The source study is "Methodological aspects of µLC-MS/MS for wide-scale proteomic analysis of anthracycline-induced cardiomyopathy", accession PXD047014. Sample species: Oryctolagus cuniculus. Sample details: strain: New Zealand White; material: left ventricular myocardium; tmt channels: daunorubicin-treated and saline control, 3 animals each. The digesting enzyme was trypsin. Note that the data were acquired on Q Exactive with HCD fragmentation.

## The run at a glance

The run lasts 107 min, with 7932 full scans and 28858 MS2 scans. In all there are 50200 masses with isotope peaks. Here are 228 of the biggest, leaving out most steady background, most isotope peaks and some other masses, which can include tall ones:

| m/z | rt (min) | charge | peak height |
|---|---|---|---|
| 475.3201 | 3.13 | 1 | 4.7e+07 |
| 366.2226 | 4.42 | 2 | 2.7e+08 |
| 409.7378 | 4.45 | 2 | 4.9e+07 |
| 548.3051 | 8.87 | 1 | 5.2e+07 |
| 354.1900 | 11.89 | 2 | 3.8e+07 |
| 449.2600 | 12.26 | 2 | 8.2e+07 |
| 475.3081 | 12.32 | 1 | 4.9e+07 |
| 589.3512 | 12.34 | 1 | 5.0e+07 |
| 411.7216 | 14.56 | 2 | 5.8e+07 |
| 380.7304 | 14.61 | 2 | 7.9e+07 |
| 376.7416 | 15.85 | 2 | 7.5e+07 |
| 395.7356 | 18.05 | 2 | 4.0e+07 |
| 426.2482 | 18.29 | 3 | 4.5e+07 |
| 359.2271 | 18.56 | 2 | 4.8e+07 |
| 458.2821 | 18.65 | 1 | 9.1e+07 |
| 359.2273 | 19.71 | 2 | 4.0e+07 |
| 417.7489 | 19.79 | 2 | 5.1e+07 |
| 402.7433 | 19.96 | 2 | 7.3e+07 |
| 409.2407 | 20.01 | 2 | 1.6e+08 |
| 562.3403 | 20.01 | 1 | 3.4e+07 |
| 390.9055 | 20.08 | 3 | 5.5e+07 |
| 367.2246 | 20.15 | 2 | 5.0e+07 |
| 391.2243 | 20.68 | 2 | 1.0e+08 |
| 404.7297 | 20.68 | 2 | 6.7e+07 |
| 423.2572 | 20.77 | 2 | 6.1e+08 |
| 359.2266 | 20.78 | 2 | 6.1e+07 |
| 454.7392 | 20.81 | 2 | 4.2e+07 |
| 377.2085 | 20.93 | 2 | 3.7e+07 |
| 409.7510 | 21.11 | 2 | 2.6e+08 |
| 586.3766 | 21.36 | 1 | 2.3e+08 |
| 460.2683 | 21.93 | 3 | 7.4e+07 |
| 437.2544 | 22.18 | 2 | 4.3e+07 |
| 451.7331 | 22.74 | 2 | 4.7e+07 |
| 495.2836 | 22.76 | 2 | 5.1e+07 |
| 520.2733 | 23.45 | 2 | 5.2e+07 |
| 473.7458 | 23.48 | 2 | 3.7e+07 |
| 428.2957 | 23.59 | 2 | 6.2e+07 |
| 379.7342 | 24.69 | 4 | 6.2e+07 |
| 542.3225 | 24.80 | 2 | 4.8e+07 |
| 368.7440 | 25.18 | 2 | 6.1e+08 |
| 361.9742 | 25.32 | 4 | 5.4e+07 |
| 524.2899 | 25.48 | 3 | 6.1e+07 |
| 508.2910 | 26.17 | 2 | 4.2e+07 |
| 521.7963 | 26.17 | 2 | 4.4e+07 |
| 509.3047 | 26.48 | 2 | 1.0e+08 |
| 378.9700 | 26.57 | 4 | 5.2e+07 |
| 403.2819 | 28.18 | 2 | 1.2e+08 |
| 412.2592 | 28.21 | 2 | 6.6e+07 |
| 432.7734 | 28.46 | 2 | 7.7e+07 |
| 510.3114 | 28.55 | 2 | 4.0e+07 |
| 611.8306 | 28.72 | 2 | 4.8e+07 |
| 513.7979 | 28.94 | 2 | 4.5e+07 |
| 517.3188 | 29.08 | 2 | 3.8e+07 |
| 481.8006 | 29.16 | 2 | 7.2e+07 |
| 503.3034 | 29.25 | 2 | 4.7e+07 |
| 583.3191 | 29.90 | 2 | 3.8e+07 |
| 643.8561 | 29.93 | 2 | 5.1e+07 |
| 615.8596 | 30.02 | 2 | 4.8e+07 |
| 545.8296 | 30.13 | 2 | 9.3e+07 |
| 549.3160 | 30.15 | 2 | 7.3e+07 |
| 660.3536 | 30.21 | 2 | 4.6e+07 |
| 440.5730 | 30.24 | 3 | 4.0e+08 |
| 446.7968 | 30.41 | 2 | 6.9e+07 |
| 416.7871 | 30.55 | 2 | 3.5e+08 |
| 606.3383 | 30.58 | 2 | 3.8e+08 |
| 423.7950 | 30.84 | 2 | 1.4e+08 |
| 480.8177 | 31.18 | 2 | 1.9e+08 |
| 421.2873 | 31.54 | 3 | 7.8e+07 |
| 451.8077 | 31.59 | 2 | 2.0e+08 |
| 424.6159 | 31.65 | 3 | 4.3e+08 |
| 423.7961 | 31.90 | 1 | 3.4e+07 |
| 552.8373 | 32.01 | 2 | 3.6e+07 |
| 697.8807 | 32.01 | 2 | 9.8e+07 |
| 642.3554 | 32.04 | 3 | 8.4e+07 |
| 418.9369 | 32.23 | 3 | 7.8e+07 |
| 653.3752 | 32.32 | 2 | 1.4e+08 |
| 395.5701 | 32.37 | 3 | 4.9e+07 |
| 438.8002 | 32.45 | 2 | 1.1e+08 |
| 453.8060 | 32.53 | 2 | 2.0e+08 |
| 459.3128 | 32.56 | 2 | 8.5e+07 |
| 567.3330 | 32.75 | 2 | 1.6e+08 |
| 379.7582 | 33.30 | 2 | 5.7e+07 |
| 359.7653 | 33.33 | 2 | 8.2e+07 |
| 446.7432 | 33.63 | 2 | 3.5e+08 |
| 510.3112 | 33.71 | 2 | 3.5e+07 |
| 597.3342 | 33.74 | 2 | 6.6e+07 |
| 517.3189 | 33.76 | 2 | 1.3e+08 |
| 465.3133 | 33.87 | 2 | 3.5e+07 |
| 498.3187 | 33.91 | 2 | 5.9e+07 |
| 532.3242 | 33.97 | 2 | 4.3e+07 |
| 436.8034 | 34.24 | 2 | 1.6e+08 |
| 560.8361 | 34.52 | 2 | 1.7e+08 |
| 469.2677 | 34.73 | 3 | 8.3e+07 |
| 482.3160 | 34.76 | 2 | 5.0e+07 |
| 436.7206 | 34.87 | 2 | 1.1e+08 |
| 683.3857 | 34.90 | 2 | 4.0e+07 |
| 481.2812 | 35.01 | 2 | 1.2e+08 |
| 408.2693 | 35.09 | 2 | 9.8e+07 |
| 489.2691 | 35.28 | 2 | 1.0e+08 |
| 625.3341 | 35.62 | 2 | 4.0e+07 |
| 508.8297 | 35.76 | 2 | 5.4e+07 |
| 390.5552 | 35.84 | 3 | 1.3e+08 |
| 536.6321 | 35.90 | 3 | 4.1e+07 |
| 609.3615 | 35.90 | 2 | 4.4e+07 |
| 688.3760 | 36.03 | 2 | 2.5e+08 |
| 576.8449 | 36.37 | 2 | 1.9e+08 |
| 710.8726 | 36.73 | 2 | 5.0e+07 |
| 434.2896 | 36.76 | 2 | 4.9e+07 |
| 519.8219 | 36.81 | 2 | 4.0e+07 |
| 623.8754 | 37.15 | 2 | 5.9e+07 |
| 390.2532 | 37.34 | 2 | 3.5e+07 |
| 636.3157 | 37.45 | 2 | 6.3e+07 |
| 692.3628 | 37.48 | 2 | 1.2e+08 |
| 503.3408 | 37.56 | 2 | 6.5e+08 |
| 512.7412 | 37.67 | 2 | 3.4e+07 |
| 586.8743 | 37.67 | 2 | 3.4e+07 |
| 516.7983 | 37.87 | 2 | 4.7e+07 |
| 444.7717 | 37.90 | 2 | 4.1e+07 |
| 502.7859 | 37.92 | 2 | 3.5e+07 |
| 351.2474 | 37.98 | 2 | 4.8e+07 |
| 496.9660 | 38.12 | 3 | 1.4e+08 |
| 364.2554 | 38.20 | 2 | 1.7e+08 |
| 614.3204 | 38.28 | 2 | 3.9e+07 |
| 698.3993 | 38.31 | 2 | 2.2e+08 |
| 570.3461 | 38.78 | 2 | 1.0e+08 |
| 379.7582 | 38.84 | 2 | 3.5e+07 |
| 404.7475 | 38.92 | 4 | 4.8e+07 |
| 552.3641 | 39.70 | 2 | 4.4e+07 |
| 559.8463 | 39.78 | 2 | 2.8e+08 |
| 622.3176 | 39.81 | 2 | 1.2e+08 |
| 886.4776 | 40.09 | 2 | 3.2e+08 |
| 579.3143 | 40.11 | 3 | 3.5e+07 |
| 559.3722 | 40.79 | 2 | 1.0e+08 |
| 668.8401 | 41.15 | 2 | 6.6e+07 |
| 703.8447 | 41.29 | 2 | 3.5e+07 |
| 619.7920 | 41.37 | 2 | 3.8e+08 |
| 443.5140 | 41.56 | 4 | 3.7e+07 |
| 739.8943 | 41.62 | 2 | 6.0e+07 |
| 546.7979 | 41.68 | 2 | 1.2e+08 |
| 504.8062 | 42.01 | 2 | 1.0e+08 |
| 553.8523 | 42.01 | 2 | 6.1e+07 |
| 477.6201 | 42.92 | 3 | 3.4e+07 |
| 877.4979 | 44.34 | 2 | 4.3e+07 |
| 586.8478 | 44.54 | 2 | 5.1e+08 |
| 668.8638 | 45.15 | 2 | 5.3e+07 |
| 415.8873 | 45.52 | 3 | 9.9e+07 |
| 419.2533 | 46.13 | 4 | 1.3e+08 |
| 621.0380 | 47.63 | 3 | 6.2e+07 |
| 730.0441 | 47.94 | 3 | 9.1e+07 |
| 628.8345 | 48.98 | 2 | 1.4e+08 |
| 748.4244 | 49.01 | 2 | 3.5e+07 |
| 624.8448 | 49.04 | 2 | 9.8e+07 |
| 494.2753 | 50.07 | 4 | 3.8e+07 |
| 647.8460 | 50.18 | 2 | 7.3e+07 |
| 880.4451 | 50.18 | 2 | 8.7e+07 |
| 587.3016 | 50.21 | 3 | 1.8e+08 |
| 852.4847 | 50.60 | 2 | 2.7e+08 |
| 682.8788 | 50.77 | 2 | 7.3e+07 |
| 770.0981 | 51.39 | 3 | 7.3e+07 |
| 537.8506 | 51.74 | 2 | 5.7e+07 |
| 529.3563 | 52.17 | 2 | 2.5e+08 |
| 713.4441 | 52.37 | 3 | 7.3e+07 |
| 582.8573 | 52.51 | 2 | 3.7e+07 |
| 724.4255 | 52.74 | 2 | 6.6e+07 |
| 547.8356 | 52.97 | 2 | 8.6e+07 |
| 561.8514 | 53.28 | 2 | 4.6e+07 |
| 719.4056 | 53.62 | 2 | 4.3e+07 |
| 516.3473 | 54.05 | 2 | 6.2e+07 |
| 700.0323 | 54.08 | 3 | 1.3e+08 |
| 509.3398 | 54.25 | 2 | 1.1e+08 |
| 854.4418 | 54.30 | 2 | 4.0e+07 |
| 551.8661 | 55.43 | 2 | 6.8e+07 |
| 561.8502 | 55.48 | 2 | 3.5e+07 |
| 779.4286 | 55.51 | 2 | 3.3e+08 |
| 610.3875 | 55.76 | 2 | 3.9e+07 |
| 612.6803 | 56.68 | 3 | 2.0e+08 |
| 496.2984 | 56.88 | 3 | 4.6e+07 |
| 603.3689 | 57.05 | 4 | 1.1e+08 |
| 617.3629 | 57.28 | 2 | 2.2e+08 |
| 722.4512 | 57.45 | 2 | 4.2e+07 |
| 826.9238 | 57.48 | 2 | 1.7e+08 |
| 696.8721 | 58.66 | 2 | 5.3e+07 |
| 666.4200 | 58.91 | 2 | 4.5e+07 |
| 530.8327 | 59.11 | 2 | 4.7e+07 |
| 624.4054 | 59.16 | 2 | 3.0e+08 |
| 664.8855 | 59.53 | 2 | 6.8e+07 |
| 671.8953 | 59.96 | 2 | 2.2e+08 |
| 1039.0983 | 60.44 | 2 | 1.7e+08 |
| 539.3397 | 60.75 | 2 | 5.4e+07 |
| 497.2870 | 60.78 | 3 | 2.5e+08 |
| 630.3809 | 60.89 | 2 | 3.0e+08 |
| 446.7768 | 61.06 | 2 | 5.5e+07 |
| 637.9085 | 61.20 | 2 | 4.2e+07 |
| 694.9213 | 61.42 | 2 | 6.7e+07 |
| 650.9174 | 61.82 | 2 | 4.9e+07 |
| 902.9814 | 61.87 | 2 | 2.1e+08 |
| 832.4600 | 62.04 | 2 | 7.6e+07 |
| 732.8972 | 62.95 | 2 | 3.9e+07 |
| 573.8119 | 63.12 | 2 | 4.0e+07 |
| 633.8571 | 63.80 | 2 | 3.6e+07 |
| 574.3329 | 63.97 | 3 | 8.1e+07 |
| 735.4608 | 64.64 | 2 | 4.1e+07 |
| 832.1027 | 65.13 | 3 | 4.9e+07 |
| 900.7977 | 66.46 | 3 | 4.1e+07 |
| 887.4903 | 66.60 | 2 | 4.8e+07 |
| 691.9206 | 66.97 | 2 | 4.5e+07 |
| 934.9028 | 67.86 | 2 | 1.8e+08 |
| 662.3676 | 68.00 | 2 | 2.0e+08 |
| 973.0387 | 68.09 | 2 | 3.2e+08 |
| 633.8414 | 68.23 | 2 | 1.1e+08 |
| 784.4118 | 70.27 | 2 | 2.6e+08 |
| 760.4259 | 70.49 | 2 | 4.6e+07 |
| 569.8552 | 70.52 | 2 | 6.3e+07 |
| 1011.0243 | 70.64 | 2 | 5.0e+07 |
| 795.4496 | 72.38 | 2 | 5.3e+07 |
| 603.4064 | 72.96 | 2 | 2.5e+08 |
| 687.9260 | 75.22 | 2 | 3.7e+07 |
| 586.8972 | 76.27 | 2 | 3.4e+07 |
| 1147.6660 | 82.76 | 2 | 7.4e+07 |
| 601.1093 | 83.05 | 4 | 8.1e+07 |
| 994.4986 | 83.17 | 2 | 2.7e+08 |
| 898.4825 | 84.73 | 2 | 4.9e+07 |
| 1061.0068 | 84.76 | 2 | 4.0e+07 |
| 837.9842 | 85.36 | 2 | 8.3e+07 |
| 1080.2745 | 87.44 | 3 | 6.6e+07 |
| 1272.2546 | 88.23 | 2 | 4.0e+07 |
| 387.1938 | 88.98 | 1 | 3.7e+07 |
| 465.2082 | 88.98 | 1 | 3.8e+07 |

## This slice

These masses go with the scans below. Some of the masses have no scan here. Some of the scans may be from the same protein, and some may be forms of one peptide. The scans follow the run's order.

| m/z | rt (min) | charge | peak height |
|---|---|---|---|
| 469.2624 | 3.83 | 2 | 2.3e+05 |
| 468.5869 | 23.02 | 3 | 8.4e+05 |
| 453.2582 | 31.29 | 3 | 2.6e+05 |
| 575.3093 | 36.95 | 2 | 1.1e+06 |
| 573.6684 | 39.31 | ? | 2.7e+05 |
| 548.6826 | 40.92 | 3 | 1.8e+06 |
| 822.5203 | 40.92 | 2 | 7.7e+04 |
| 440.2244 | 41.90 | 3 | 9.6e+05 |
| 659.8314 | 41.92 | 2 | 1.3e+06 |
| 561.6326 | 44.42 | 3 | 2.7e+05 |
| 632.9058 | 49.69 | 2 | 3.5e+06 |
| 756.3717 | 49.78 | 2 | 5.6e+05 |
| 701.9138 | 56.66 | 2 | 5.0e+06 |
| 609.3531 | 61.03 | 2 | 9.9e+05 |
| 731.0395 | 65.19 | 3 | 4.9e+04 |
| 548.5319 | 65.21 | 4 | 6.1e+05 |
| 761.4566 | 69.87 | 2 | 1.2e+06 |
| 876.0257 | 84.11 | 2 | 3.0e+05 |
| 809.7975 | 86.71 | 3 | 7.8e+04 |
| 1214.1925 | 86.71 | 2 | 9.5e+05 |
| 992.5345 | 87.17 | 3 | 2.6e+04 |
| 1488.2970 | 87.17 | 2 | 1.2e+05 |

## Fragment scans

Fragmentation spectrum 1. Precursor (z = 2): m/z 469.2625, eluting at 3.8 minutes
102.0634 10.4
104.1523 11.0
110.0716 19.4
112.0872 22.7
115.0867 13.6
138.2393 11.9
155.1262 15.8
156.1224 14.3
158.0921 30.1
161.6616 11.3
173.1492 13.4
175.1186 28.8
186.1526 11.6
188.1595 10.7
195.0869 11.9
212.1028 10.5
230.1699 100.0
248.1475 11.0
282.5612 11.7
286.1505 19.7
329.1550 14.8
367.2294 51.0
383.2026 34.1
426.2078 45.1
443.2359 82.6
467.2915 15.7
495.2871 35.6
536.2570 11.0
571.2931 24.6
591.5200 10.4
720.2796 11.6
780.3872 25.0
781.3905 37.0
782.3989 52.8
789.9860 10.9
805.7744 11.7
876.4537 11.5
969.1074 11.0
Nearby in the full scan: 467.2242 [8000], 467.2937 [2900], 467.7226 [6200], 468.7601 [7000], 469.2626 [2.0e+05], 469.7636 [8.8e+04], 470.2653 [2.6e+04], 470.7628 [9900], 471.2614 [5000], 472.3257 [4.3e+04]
Putative peptide: (+229.16)-HQPGGGR (confidence 65%)
From: Microtubule-associated protein (MAP4, A0A5F9CXY5), if the peptide is right
Explained peaks:
230.1699 tag ion
443.2359 y(5)
367.2294 b(1)
426.2078 y(5)-NH3
495.2871 b(2)
158.0921 y(1)-NH3
175.1186 y(1)
571.2931 y(6)
112.0872 imm. R-NH3
286.1505 y(6)++
110.0716 imm. H
467.2915 a(2)
329.1550 y(4)-NH3
212.1028 int PGG

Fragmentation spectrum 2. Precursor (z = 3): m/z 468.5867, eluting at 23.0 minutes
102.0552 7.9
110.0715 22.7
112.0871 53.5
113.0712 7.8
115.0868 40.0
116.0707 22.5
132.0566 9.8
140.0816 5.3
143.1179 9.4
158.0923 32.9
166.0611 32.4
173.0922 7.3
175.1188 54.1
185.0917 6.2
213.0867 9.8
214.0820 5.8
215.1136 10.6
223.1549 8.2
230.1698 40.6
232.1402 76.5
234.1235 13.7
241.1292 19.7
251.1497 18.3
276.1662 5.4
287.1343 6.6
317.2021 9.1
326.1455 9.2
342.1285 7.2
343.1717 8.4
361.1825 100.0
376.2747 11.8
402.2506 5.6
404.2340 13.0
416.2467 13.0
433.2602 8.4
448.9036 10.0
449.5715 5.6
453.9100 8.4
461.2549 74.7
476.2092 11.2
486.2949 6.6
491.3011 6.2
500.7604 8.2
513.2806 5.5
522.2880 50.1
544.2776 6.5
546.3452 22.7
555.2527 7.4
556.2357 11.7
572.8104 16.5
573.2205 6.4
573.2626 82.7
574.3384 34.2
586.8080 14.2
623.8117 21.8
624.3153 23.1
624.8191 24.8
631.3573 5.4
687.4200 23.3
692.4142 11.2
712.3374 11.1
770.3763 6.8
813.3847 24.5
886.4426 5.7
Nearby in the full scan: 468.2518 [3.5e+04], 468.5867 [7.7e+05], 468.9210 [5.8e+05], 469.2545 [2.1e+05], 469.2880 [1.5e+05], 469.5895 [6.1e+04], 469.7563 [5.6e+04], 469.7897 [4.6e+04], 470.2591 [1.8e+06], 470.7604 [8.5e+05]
Putative peptide: (+229.16)-SSGITRPDEGR (confidence 99%)
From: Microtubule-associated protein (MAP4, A0A5F9CXY5)
Explained peaks:
361.1825 y(3)
573.2626 y(5)
232.1402 y(2)
461.2549 b(3)
175.1188 y(1)
112.0871 imm. R-NH3
522.2880 b(8)++
230.1698 tag ion
574.3384 b(4)
158.0923 y(1)-NH3
813.3847 y(7)-NH3
546.3452 a(4)
586.8080 b(9)++
404.2340 b(2)
416.2467 b(6)++
556.2357 y(5)-NH3
476.2092 y(4)
712.3374 y(6)-NH3
215.1136 y(2)-NH3
213.0867 int PD
317.2021 b(1)
343.1717 y(3)-H2O
433.2602 a(3)
500.7604 y(9)++
102.0552 imm. E
555.2527 y(5)-H2O
342.1285 int PDE
287.1343 y(5)++
544.2776 y(10)++
185.0917 int PD-CO
513.2806 b(8)-H2O++

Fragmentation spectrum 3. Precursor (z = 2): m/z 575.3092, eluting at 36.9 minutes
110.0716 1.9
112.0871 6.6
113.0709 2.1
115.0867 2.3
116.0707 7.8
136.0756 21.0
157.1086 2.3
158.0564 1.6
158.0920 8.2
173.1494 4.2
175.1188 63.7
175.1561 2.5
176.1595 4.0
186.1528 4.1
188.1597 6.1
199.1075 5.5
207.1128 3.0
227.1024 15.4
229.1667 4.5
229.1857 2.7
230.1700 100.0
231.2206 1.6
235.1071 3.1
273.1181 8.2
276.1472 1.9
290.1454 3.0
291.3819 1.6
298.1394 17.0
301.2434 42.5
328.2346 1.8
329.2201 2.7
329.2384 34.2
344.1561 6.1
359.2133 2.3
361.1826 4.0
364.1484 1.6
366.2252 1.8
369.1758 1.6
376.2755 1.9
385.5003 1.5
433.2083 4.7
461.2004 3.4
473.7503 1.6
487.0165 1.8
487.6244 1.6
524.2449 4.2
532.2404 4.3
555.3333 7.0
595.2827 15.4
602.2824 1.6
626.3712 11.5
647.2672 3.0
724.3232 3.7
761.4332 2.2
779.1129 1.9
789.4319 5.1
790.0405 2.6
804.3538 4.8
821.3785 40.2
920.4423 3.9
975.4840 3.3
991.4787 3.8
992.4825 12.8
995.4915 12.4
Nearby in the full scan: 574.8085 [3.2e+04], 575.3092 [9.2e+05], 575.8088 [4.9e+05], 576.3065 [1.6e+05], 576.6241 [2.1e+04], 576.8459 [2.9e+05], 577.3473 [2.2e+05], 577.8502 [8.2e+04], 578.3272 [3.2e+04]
Putative peptide: (+229.16)-VPEAYADR (confidence 99%)
From: Microtubule-associated protein (MAP4, A0A5F9CXY5)
Explained peaks:
230.1700 tag ion
175.1188 y(1)
301.2434 a(1)
821.3785 y(7)
329.2384 b(1)
136.0756 imm. Y
298.1394 int PEA
227.1024 int PE
595.2827 y(5)
626.3712 b(4)
158.0920 y(1)-NH3
273.1181 y(2)-NH3
555.3333 b(3)
112.0871 imm. R-NH3
344.1561 y(3)-NH3
199.1075 int PE-CO
789.4319 b(5)
804.3538 y(7)-NH3
532.2404 int PEAYA
524.2449 y(4)
361.1826 y(3)
724.3232 y(6)
461.2004 int PEAY
235.1071 int AY
647.2672 int PEAYAD
290.1454 y(2)
207.1128 int AY-CO
157.1086 y(1)-H2O
761.4332 a(5)
364.1484 int EAY

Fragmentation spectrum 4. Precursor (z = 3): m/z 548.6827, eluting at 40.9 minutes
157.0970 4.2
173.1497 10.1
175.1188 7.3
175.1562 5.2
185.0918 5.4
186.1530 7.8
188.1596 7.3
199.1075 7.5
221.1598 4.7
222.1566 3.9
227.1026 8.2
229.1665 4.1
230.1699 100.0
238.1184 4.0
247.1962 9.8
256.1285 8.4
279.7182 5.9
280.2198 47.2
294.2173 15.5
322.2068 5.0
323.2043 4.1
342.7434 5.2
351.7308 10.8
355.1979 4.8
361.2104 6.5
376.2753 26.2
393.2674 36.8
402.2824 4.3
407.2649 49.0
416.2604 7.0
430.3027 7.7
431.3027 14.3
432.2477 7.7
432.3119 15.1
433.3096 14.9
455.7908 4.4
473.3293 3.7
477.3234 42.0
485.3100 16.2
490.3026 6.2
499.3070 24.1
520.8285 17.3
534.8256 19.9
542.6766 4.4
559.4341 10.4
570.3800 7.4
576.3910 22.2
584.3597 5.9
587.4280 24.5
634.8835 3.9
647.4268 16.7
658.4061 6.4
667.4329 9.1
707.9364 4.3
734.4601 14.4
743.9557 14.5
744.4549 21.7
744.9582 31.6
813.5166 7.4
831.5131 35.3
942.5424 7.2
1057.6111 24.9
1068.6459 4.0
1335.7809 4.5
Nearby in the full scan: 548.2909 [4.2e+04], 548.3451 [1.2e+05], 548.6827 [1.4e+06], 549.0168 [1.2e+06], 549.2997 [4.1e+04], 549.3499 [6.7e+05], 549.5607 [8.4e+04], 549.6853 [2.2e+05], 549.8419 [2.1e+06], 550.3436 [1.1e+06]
Putative peptide: (+229.16)-K(+229.16)PEPSAVTK(+229.16) (confidence 99%)
From: Microtubule-associated protein (MAP4, A0A5F9CXY5)
Explained peaks:
230.1699 tag ion
407.2649 b(3)++
477.3234 y(2)
831.5131 y(6)
376.2753 y(1)
1057.6111 y(8)
587.4280 b(1)
499.3070 b(5)++
576.3910 y(3)
534.8256 b(6)++
647.4268 y(4)
294.2173 b(1)++
734.4601 y(5)
559.4341 a(1)
256.1285 int PSA
227.1026 int PE
199.1075 int PE-CO
813.5166 b(3)
942.5424 y(7)-H2O
416.2604 y(6)++
490.3026 b(5)-H2O++
584.3597 b(7)++
185.0918 int PS
342.7434 b(2)++
355.1979 int PSAV
455.7908 b(4)++
542.6766 parent-H2O+++
157.0970 int PS-CO
238.1184 int PSA-H2O
1068.6459 b(6)
634.8835 b(8)++

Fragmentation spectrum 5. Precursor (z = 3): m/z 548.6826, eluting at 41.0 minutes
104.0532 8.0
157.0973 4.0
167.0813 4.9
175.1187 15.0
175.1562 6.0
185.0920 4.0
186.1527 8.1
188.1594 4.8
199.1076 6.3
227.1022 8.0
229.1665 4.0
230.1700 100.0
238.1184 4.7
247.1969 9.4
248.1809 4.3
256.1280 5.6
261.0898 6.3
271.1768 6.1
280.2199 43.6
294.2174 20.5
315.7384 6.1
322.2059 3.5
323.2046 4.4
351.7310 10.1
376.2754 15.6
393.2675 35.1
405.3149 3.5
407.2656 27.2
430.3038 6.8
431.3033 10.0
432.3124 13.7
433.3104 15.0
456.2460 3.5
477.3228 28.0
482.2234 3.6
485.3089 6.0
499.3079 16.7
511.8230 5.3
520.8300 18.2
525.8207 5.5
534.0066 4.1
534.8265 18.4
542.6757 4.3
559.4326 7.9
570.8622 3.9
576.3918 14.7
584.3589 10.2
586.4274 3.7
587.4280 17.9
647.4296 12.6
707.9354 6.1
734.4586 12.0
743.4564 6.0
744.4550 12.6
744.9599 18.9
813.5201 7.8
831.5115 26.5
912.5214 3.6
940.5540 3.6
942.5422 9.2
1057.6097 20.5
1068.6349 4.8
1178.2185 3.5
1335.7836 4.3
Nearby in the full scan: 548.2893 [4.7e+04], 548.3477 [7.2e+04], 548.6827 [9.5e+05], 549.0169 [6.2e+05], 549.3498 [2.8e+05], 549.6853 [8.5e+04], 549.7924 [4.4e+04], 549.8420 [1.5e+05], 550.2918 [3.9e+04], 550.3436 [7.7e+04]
The same precursor as scan 4 and at about the same time. Recurring here: that scan's b(7)++, y(1), y(2), y(3), y(4), y(5), y(6) and y(8).
Putative peptide: (+229.16)-K(+229.16)PEPSAVTK(+229.16) (confidence 99%)
From: Microtubule-associated protein (MAP4, A0A5F9CXY5)
Explained peaks:
230.1700 tag ion
477.3228 y(2)
407.2656 b(3)++
831.5115 y(6)
294.2174 b(1)++
1057.6097 y(8)
534.8265 b(6)++
587.4280 b(1)
499.3079 b(5)++
376.2754 y(1)
576.3918 y(3)
647.4296 y(4)
734.4586 y(5)
584.3589 b(7)++
942.5422 y(7)-H2O
559.4326 a(1)
813.5201 b(3)
256.1280 int PSA
525.8207 b(6)-H2O++
1068.6349 b(6)
238.1184 int PSA-H2O
542.6757 parent-H2O+++
482.2234 int PEPSA
456.2460 int PSAVT

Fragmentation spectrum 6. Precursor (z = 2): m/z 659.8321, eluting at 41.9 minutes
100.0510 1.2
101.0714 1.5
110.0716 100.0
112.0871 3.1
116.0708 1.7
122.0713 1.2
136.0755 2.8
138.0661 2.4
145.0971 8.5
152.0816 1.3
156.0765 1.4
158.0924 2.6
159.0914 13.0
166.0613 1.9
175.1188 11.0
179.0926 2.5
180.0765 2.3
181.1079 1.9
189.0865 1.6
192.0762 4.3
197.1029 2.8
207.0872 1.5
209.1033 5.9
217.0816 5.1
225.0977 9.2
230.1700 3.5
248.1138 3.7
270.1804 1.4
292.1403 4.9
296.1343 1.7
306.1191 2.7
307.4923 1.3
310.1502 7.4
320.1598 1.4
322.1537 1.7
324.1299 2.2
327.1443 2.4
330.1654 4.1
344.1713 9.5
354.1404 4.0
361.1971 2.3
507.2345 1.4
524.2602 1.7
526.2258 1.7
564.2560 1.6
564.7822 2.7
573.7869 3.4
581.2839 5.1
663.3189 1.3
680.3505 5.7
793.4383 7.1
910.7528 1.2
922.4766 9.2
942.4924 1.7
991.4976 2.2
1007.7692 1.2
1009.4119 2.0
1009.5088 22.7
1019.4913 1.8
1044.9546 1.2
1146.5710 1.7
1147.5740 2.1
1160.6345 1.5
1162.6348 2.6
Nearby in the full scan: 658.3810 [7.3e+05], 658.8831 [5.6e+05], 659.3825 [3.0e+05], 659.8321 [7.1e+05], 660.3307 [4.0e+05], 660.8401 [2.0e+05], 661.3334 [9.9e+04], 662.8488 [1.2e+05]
Putative peptide: TAHSELVGYWR (confidence 99%)
From: Nipsnap homolog 3A (NIPSNAP3A, G1SU01)
Explained peaks:
110.0716 imm. H
1009.5088 y(8)
159.0914 imm. W
175.1188 y(1)
344.1713 y(2)-NH3
922.4766 y(7)
225.0977 int HS
145.0971 a(2)
310.1502 b(3)
793.4383 y(6)
209.1033 int AH
680.3505 y(5)
581.2839 y(4)
217.0816 int SE
292.1403 b(3)-H2O
330.1654 int SEL
354.1404 int HSE
573.7869 y(9)++
112.0871 imm. R-NH3
136.0755 imm. Y
197.1029 int HS-CO
564.7822 y(9)-H2O++
158.0924 y(1)-NH3
361.1971 y(2)
991.4976 y(8)-H2O
1147.5740 y(9) isotope
181.1079 int AH-CO
524.2602 y(3)
1146.5710 y(9)
526.2258 b(5)
296.1343 int AHS
189.0865 int SE-CO
564.2560 y(4)-NH3
207.0872 int HS-H2O
270.1804 int LVG
320.1598 b(6)++
507.2345 y(3)-NH3
663.3189 y(5)-NH3

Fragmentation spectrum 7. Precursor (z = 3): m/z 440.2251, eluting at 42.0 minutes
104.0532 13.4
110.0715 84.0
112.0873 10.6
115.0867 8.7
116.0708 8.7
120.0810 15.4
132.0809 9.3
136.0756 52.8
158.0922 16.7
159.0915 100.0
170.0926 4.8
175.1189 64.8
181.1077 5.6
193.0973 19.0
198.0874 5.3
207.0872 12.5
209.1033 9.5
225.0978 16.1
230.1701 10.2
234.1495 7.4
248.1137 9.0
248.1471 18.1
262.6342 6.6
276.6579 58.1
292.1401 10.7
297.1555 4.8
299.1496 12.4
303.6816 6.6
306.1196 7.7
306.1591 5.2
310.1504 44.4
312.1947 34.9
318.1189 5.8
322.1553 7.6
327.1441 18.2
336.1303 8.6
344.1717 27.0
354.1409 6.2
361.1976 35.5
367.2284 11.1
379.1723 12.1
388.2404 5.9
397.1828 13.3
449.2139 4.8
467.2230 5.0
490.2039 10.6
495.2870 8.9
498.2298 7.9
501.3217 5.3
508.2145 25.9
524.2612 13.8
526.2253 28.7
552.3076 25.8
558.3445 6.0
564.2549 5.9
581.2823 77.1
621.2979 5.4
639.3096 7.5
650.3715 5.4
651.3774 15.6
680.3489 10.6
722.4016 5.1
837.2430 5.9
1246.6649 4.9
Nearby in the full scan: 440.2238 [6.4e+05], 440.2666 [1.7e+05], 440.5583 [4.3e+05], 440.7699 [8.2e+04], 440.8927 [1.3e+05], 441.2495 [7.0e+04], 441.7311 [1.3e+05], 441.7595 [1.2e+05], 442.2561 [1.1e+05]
Same neutral mass as scan 6, at another charge and at about the same time. The peaks in common include that scan's b(3), b(5), y(1), y(2), y(3), y(4) and y(5).
Putative peptide: TAHSELVGYWR (confidence 99%)
From: Nipsnap homolog 3A (NIPSNAP3A, G1SU01)
Explained peaks:
159.0915 imm. W
110.0715 imm. H
581.2823 y(4)
175.1189 y(1)
136.0756 imm. Y
310.1504 b(3)
361.1976 y(2)
526.2253 b(5)
344.1717 y(2)-NH3
508.2145 b(5)-H2O
158.0922 y(1)-NH3
225.0978 int HS
524.2612 y(3)
397.1828 b(4)
207.0872 int HS-H2O
379.1723 b(4)-H2O
292.1401 b(3)-H2O
680.3489 y(5)
112.0873 imm. R-NH3
209.1033 int AH
336.1303 int HSE-H2O
498.2298 a(5)
639.3096 b(6)
262.6342 y(3)++
354.1409 int HSE
564.2549 y(4)-NH3
181.1077 int AH-CO
621.2979 b(6)-H2O
467.2230 int HSEL

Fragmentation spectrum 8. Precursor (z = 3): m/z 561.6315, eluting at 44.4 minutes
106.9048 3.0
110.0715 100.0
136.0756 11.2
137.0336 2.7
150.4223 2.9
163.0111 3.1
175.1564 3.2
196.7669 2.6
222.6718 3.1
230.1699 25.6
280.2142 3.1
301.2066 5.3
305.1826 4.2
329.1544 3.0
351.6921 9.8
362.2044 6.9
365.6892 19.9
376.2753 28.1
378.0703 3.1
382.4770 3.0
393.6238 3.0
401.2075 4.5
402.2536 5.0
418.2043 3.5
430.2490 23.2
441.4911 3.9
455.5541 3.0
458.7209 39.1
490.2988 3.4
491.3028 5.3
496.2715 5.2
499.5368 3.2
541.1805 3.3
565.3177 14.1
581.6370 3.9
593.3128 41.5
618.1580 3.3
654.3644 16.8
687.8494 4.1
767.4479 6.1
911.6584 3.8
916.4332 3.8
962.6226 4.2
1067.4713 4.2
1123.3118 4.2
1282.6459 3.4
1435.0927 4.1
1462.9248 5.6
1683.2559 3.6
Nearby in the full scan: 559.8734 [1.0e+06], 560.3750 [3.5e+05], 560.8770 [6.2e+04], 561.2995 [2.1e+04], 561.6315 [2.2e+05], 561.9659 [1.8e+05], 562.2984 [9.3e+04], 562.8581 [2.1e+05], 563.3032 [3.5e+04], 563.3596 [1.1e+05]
Putative peptide: (+229.16)-AEYHADIYDK(+229.16) (confidence 99%)
From: 14 kDa phosphohistidine phosphatase (PHPT1, P83468)
Explained peaks:
110.0715 imm. H
593.3128 b(3)
458.7209 b(6)++
376.2753 y(1)
230.1699 tag ion
430.2490 b(2)
365.6892 b(4)++
654.3644 y(3)
565.3177 a(3)
136.0756 imm. Y
767.4479 y(4)
491.3028 y(2)
301.2066 b(1)
402.2536 a(2)
401.2075 b(5)++
916.4332 b(6)

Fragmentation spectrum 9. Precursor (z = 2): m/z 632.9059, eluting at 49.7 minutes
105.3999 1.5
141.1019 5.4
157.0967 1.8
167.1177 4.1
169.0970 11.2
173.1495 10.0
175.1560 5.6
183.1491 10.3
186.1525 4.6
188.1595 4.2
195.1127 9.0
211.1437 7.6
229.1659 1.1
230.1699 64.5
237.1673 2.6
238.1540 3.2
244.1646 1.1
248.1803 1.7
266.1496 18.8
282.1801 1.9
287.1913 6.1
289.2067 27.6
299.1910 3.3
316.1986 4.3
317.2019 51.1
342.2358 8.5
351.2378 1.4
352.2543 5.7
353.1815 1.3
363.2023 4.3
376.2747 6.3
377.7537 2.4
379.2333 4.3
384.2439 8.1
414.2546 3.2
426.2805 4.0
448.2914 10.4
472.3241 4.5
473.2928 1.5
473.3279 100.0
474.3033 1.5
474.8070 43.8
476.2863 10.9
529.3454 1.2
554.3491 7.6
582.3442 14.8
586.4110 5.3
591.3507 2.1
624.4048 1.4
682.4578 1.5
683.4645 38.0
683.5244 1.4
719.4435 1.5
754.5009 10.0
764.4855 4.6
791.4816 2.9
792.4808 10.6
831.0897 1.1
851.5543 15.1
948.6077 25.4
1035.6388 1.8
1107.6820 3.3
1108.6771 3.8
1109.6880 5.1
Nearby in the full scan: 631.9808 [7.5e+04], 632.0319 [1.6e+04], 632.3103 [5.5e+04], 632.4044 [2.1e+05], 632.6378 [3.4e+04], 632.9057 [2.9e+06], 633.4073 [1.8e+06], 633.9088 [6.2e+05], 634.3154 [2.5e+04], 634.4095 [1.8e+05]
Putative peptide: (+229.16)-SPPAPLPK(+229.16) (confidence 99%)
From: Microtubule-associated protein (MAP4, A0A5F9CXY5)
Explained peaks:
473.3279 y(2)
230.1699 tag ion
317.2019 b(1)
474.8070 y(7)++
683.4645 y(4)
289.2067 a(1)
948.6077 y(7)
266.1496 int PPA
851.5543 y(6)
582.3442 b(4)
169.0970 int PA
476.2863 int PPAPL
792.4808 b(6)
183.1491 int PL-CO
754.5009 y(5)
195.1127 int PP
342.2358 y(4)++
554.3491 a(4)
211.1437 int PL
376.2747 y(1)
141.1019 int PA-CO
586.4110 y(3)
764.4855 a(6)
363.2023 int PPAP
379.2333 int PAPL
167.1177 int PP-CO
426.2805 y(6)++
414.2546 b(2)
377.7537 y(5)++
282.1801 int APL

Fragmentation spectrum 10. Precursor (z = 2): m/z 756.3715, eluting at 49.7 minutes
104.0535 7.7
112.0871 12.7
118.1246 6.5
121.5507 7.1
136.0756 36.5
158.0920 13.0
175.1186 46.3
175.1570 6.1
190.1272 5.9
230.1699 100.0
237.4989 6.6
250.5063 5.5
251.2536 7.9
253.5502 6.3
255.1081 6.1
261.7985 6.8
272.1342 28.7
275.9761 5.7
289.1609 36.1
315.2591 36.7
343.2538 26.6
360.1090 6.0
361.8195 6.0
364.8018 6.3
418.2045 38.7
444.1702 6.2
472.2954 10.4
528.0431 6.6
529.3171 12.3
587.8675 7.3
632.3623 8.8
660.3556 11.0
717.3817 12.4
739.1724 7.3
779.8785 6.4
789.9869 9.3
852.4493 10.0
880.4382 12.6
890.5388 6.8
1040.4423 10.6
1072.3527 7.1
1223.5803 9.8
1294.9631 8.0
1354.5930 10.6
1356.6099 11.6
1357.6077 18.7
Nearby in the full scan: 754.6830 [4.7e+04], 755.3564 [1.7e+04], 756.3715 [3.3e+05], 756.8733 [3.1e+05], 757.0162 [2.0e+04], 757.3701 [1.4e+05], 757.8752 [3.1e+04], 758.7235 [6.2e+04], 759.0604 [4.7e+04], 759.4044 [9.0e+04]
Putative peptide: (+229.16)-IEGMGYVDENR (confidence 99%)
From: Microtubule-associated protein (MAP4, A0A5F9CXY5)
Explained peaks:
230.1699 tag ion
175.1186 y(1)
418.2045 y(3)
315.2591 a(1)
136.0756 imm. Y
289.1609 y(2)
272.1342 y(2)-NH3
343.2538 b(1)
158.0920 y(1)-NH3
112.0871 imm. R-NH3
880.4382 b(6)
717.3817 b(5)
529.3171 b(3)
660.3556 b(4)
1040.4423 y(9)
472.2954 b(2)
852.4493 a(6)
1223.5803 b(9)
632.3623 a(4)
104.0535 imm. M

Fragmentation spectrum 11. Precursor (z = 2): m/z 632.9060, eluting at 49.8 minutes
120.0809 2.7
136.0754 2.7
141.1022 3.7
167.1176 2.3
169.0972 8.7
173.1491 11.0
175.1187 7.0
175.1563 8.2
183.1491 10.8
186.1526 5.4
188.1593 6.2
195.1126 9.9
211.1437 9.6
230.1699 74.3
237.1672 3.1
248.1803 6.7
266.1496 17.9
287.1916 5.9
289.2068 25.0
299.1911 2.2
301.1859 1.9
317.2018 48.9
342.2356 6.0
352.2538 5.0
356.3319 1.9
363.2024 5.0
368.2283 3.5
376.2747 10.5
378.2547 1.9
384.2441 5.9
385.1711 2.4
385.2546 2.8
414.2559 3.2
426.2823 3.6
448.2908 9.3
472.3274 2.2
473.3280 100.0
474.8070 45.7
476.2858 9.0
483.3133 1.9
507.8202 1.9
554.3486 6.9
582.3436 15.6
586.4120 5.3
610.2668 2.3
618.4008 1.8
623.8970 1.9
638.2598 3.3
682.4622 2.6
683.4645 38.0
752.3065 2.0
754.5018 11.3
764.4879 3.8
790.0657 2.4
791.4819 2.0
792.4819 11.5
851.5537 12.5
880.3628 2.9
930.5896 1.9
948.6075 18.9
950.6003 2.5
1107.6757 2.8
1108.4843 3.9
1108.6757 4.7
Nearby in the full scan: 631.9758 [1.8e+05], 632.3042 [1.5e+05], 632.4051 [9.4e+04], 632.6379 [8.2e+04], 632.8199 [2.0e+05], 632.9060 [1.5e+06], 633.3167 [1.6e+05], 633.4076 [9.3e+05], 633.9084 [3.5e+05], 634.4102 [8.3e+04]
The same precursor as scan 9 and at about the same time. Shared peaks include scan 9's y(3), y(4), y(4)++, y(5), y(6), y(6)++, y(7) and y(7)++.
Putative peptide: (+229.16)-SPPAPLPK(+229.16) (confidence 99%)
From: Microtubule-associated protein (MAP4, A0A5F9CXY5)
Explained peaks:
473.3280 y(2)
230.1699 tag ion
317.2018 b(1)
474.8070 y(7)++
683.4645 y(4)
289.2068 a(1)
948.6075 y(7)
266.1496 int PPA
582.3436 b(4)
851.5537 y(6)
792.4819 b(6)
754.5018 y(5)
183.1491 int PL-CO
376.2747 y(1)
195.1126 int PP
211.1437 int PL
476.2858 int PPAPL
169.0972 int PA
554.3486 a(4)
342.2356 y(4)++
586.4120 y(3)
363.2024 int PPAP
764.4879 a(6)
141.1022 int PA-CO
426.2823 y(6)++
414.2559 b(2)
167.1176 int PP-CO
483.3133 a(3)
623.8970 parent-H2O++

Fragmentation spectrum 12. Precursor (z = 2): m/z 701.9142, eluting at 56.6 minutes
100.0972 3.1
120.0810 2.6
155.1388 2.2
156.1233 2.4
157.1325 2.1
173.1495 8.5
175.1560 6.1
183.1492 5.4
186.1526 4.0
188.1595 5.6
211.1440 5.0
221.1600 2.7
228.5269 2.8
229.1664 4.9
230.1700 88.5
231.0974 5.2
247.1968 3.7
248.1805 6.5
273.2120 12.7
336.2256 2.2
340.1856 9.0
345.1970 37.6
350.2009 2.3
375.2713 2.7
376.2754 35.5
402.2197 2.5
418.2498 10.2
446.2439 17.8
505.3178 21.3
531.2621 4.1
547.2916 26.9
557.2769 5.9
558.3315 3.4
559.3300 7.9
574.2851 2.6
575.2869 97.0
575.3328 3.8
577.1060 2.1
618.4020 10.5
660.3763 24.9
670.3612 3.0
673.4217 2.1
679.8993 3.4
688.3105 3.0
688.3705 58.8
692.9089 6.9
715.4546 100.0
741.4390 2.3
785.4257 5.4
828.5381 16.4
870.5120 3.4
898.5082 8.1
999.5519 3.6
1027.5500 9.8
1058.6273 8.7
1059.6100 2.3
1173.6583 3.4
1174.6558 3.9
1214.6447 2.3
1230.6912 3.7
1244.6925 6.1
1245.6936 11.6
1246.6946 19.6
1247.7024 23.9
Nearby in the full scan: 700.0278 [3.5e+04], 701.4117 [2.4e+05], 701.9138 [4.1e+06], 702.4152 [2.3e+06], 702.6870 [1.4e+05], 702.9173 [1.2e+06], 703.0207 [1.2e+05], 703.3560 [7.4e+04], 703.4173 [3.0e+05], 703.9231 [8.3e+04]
Putative peptide: (+229.16)-DTELPLEK(+229.16) (confidence 99%)
From: Microtubule-associated protein (MAP4, A0A5F9CXY5)
Explained peaks:
715.4546 y(4)
575.2869 b(3)
230.1700 tag ion
688.3705 b(4)
345.1970 b(1)
376.2754 y(1)
547.2916 a(3)
660.3763 a(4)
505.3178 y(2)
446.2439 b(2)
828.5381 y(5)
618.4020 y(3)
418.2498 a(2)
1027.5500 b(7)
340.1856 int ELP
1058.6273 y(7)
898.5082 b(6)
692.9089 parent-H2O++
557.2769 b(3)-H2O
183.1492 int LP-CO
785.4257 b(5)
231.0974 int TE
211.1440 int LP
999.5519 a(7)
870.5120 a(6)
670.3612 b(4)-H2O

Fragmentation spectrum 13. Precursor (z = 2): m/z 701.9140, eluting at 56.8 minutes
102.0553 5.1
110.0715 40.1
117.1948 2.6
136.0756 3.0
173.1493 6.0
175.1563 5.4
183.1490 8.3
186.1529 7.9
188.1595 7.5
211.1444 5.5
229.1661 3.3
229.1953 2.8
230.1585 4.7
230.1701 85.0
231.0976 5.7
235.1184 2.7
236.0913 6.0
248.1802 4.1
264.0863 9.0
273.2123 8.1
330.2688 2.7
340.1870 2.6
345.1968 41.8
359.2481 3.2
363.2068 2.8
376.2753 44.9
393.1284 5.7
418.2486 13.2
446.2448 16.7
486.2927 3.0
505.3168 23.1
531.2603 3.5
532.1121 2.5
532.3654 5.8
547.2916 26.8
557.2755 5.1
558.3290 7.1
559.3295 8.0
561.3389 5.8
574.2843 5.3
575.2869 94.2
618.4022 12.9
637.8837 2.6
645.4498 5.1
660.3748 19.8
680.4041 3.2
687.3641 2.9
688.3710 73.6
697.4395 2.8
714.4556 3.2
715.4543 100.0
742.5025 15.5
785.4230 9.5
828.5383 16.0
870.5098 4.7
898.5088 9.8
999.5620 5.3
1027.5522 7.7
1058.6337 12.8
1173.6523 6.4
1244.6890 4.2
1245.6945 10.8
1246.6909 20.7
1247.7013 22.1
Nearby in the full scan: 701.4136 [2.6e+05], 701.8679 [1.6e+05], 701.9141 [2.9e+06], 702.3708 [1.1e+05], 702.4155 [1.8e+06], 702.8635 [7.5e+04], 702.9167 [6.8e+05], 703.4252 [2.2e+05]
The same precursor as scan 12 and at about the same time. Recurring here: that scan's b(6), b(7), y(1), y(2), y(3), y(4), y(5) and y(7).
Putative peptide: (+229.16)-DTELPLEK(+229.16) (confidence 99%)
From: Microtubule-associated protein (MAP4, A0A5F9CXY5)
Explained peaks:
715.4543 y(4)
575.2869 b(3)
230.1701 tag ion
688.3710 b(4)
376.2753 y(1)
345.1968 b(1)
547.2916 a(3)
505.3168 y(2)
660.3748 a(4)
446.2448 b(2)
828.5383 y(5)
418.2486 a(2)
618.4022 y(3)
1058.6337 y(7)
898.5088 b(6)
785.4230 b(5)
183.1490 int LP-CO
1027.5522 b(7)
231.0976 int TE
211.1444 int LP
999.5620 a(7)
557.2755 b(3)-H2O
102.0553 imm. E
870.5098 a(6)
359.2481 y(1)-NH3
697.4395 y(4)-H2O
340.1870 int ELP

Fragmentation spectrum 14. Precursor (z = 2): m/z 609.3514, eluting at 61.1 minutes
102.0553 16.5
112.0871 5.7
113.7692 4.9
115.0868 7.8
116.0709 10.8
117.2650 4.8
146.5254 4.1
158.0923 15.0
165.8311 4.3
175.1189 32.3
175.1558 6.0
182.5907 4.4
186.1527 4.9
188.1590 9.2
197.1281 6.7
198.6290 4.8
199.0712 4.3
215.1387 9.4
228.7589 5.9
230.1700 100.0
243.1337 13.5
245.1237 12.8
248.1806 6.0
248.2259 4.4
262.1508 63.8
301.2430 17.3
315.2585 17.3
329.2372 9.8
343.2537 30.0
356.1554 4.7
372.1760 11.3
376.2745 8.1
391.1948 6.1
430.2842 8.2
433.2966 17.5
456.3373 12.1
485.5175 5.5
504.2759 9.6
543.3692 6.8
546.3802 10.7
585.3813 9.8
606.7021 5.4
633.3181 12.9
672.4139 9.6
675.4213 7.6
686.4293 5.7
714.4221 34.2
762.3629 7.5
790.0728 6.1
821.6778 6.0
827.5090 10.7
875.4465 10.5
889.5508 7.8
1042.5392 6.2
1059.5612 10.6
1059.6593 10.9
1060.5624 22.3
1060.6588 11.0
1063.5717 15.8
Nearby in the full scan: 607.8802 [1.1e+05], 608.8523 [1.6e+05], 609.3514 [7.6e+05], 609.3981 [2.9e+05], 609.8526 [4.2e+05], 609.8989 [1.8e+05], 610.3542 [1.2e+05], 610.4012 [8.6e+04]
Putative peptide: (+229.16)-ILEEIESR (confidence 99%)
From: GC-rich sequence DNA-binding factor 2 (GCFC2, G1SFZ5)
Explained peaks:
230.1700 tag ion
262.1508 y(2)
714.4221 b(4)
175.1189 y(1)
343.2537 b(1)
315.2585 a(1)
102.0553 imm. E
158.0923 y(1)-NH3
633.3181 y(5)
245.1237 y(2)-NH3
456.3373 b(2)
372.1760 int LEE
827.5090 b(5)
875.4465 y(7)
585.3813 b(3)
504.2759 y(4)
762.3629 y(6)
391.1948 y(3)
112.0871 imm. R-NH3
686.4293 a(4)

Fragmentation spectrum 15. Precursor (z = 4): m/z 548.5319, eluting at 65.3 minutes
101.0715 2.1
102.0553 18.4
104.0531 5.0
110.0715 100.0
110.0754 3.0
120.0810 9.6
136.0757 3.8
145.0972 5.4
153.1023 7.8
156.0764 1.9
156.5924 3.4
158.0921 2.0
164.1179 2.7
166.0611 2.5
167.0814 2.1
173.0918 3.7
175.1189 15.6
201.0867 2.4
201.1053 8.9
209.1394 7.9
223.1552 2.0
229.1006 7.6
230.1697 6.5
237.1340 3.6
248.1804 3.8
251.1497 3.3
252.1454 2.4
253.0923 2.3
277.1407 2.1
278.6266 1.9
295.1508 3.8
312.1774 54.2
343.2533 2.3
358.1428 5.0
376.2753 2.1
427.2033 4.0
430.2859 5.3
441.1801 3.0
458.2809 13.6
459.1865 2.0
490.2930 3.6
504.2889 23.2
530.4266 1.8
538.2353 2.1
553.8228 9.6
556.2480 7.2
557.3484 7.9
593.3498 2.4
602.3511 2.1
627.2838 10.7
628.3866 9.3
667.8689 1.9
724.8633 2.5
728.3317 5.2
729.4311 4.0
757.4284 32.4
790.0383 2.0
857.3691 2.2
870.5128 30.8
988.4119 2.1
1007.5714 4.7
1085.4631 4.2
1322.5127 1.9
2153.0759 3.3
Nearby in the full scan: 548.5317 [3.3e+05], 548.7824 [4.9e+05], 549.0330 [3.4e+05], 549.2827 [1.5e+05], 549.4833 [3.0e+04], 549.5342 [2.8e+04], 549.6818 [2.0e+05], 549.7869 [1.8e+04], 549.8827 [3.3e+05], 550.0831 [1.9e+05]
Putative peptide: (+229.16)-IDVAEIHVPMETAEDHR (confidence 99%)
From: Microtubule-associated protein (MAP4, A0A5F9CXY5)
Explained peaks:
110.0715 imm. H
312.1774 y(2)
757.4284 b(5)
870.5128 b(6)
504.2889 b(7)++
102.0553 imm. E
175.1189 y(1)
458.2809 b(2)
627.2838 y(5)
553.8228 b(8)++
628.3866 b(4)
201.1053 int PM-CO
557.3484 b(3)
209.1394 int HV-CO
229.1006 int PM
556.2480 y(4)
230.1697 tag ion
145.0972 int TA-CO
430.2859 a(2)
728.3317 y(6)
358.1428 int PME
104.0531 imm. M
1007.5714 b(7)
1085.4631 y(9)
427.2033 y(3)
729.4311 a(5)
295.1508 y(2)-NH3
173.0918 int TA
237.1340 int HV
156.5924 y(2)++
251.1497 int IH
201.0867 int AE
593.3498 b(9)-H2O++
343.2533 b(1)
253.0923 int DH
857.3691 y(7)
988.4119 y(8)
538.2353 y(4)-H2O
602.3511 b(9)++
158.0921 y(1)-NH3
459.1865 int PMET
223.1552 int IH-CO
278.6266 y(4)++
667.8689 b(10)++

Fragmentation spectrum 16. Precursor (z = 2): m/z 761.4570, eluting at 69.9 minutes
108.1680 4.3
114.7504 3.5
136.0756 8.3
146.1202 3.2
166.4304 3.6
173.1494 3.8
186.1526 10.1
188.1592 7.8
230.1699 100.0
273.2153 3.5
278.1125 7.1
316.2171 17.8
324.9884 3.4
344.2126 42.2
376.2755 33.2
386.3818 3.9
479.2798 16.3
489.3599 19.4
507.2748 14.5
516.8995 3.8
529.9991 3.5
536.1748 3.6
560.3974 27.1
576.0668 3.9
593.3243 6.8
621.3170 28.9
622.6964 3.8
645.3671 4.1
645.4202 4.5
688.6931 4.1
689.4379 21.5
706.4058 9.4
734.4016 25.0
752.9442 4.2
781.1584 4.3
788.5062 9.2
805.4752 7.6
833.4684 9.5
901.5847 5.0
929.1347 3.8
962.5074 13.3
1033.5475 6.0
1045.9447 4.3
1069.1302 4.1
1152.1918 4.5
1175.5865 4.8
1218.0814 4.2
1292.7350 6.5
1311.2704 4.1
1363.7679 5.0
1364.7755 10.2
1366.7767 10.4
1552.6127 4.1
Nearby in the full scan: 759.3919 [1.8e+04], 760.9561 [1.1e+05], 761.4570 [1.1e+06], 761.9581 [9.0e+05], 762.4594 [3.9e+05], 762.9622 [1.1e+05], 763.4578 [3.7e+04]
Putative peptide: (+229.16)-NYNLVEALK(+229.16) (confidence 99%)
From: Heparin cofactor 2 (SERPIND1, P47776)
Explained peaks:
230.1699 tag ion
344.2126 b(1)
376.2755 y(1)
621.3170 b(3)
560.3974 y(3)
734.4016 b(4)
689.4379 y(4)
489.3599 y(2)
316.2171 a(1)
479.2798 a(2)
507.2748 b(2)
962.5074 b(6)
833.4684 b(5)
706.4058 a(4)
788.5062 y(5)
136.0756 imm. Y
805.4752 a(5)
278.1125 int YN
593.3243 a(3)
1033.5475 b(7)
901.5847 y(6)
752.9442 parent-NH3++

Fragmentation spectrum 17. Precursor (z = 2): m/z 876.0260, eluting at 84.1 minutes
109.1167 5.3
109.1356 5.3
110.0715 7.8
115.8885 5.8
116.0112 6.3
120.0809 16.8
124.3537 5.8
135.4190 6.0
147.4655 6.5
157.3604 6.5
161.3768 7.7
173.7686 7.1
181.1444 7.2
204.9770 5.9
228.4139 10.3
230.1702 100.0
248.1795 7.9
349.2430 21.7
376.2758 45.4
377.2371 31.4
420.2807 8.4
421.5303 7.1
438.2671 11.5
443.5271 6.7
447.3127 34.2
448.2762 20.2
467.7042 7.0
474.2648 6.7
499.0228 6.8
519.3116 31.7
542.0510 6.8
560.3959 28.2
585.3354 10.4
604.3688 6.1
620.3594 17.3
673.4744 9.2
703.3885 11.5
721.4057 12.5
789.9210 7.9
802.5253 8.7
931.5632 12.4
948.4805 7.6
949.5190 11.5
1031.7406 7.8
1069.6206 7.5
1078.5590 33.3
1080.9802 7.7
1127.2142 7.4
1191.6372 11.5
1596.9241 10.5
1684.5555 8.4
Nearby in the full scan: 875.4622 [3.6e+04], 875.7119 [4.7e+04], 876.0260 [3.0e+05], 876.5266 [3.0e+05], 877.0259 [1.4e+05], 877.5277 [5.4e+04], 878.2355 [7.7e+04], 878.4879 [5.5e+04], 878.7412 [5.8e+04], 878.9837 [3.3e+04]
Putative peptide: (+229.16)-FAATTVEEILAK(+229.16) (confidence 99%)
From: Tankyrase 1 binding protein 1 (TNKS1BP1, G1TV92)
Explained peaks:
230.1702 tag ion
376.2758 y(1)
447.3127 y(2)
1078.5590 b(8)
519.3116 b(3)
377.2371 b(1)
560.3959 y(3)
349.2430 a(1)
448.2762 b(2)
620.3594 b(4)
120.0809 imm. F
721.4057 b(5)
931.5632 y(6)
703.3885 b(5)-H2O
1191.6372 b(9)
949.5190 b(7)
673.4744 y(4)
802.5253 y(5)
420.2807 a(2)

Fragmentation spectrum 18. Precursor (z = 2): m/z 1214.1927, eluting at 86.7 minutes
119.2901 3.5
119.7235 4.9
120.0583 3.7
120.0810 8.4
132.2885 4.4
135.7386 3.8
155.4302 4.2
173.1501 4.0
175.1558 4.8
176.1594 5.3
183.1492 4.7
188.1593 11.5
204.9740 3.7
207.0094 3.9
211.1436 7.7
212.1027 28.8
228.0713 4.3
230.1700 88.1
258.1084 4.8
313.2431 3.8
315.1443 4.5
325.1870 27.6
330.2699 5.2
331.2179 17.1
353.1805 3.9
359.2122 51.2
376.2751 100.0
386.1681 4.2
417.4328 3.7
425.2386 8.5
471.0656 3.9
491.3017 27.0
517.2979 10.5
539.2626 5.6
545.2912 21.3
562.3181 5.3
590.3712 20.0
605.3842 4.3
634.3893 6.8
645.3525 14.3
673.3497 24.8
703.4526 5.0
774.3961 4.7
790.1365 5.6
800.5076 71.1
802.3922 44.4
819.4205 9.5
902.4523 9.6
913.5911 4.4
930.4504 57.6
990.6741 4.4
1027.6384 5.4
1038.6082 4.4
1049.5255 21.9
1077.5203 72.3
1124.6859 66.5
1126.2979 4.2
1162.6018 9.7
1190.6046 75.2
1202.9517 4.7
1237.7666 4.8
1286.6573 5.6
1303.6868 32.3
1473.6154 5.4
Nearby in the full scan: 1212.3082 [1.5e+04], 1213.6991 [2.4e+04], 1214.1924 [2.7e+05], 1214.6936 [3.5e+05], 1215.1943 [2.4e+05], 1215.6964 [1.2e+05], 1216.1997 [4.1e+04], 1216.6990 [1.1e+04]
Putative peptide: (+229.16)-EWQEQFLIPNLPLVDK(+229.16) (confidence 99%)
From: Nipsnap homolog 3A (NIPSNAP3A, G1SU01)
Explained peaks:
376.2751 y(1)
230.1700 tag ion
1190.6046 b(7)
1077.5203 b(6)
800.5076 y(5)
1124.6859 y(8)
930.4504 b(5)
359.2122 b(1)
802.3922 b(4)
1303.6868 b(8)
212.1027 int PN
325.1870 int IPN
491.3017 y(2)
673.3497 b(3)
1049.5255 a(6)
545.2912 b(2)
590.3712 y(3)
331.2179 a(1)
645.3525 a(3)
517.2979 a(2)
1162.6018 a(7)
902.4523 a(5)
425.2386 int PLVD
120.0810 imm. F
211.1436 int IP
634.3893 int PNLPLV
1286.6573 b(8)-NH3
1027.6384 y(7)
703.4526 y(4)
258.1084 int QE
1237.7666 y(9)
774.3961 a(4)
183.1492 int IP-CO
315.1443 int WQ
913.5911 y(6)
386.1681 int QEQ

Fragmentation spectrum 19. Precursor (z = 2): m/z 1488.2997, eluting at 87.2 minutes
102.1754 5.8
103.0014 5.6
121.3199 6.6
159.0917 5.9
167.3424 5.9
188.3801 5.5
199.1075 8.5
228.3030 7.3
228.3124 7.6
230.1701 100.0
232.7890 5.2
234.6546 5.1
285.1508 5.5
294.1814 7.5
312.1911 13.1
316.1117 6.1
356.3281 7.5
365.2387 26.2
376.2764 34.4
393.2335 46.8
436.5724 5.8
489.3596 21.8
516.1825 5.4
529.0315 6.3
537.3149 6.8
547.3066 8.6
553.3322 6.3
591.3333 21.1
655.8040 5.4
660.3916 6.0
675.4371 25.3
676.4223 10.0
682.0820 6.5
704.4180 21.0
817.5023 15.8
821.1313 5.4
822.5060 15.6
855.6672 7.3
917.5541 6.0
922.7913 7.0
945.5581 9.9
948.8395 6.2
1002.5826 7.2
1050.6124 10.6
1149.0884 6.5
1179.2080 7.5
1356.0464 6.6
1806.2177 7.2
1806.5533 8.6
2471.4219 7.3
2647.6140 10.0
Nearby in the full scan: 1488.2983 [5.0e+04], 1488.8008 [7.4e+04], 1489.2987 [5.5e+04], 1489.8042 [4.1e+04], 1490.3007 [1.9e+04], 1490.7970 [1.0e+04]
Putative peptide: (+229.16)-YPTLIQGASEYGITSDDIFWLK(+229.16) (confidence 99%)
From: thioredoxin-disulfide reductase (NADPH) (TXNRD2, G1SZ16)
Explained peaks:
230.1701 tag ion
393.2335 b(1)
376.2764 y(1)
365.2387 a(1)
675.4371 y(3)
489.3596 y(2)
591.3333 b(3)
704.4180 b(4)
817.5023 b(5)
822.5060 y(4)
312.1911 int PTL
1050.6124 y(6)
676.4223 a(4)
945.5581 b(6)
199.1075 int PT
294.1814 int PTL-H2O
1002.5826 b(7)
553.3322 int PTLIQ
159.0917 imm. W

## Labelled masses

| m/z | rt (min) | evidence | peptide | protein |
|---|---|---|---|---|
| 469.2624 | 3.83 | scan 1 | (+229.16)-HQPGGGR (uncertain) | MAP4, if the peptide is right |
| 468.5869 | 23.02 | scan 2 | (+229.16)-SSGITRPDEGR | MAP4 |
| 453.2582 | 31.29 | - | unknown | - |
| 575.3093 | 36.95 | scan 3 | (+229.16)-VPEAYADR | MAP4 |
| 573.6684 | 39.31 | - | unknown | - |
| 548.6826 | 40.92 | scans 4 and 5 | (+229.16)-K(+229.16)PEPSAVTK(+229.16) | MAP4 |
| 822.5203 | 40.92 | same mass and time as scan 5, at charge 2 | (+229.16)-K(+229.16)PEPSAVTK(+229.16) | MAP4 |
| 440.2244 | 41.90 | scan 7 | TAHSELVGYWR | NIPSNAP3A |
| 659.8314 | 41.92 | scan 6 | TAHSELVGYWR | NIPSNAP3A |
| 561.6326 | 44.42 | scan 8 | (+229.16)-AEYHADIYDK(+229.16) | PHPT1 |
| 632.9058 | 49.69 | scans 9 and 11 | (+229.16)-SPPAPLPK(+229.16) | MAP4 |
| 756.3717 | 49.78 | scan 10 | (+229.16)-IEGMGYVDENR | MAP4 |
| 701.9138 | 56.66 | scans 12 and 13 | (+229.16)-DTELPLEK(+229.16) | MAP4 |
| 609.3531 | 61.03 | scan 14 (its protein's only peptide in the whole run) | (+229.16)-ILEEIESR | GCFC2 (rests on one peptide) |
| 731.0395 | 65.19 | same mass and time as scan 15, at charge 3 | (+229.16)-IDVAEIHVPMETAEDHR | MAP4 |
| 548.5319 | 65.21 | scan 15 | (+229.16)-IDVAEIHVPMETAEDHR | MAP4 |
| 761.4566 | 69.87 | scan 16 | (+229.16)-NYNLVEALK(+229.16) | SERPIND1 |
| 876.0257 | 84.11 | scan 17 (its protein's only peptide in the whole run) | (+229.16)-FAATTVEEILAK(+229.16) | TNKS1BP1 (rests on one peptide) |
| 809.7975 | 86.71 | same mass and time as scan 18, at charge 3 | (+229.16)-EWQEQFLIPNLPLVDK(+229.16) | NIPSNAP3A |
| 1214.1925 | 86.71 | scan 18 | (+229.16)-EWQEQFLIPNLPLVDK(+229.16) | NIPSNAP3A |
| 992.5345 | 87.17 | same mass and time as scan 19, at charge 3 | (+229.16)-YPTLIQGASEYGITSDDIFWLK(+229.16) | TXNRD2 |
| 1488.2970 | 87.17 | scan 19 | (+229.16)-YPTLIQGASEYGITSDDIFWLK(+229.16) | TXNRD2 |

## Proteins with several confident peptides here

- Scans 2, 3, 4, 5, 9, 10, 11, 12, 13 and 15: 7 peptides of Microtubule-associated protein (MAP4, A0A5F9CXY5). These scans cover residues 590-597, 1487-1514, 1693-1700, 1890-1900, 2050-2057 and 2192-2200 of its 2376 residues. Scan 1 may belong here too.
- Scans 6, 7 and 18: 2 peptides of Nipsnap homolog 3A (NIPSNAP3A, G1SU01). These scans cover residues 64-74 and 108-123 of its 247 residues.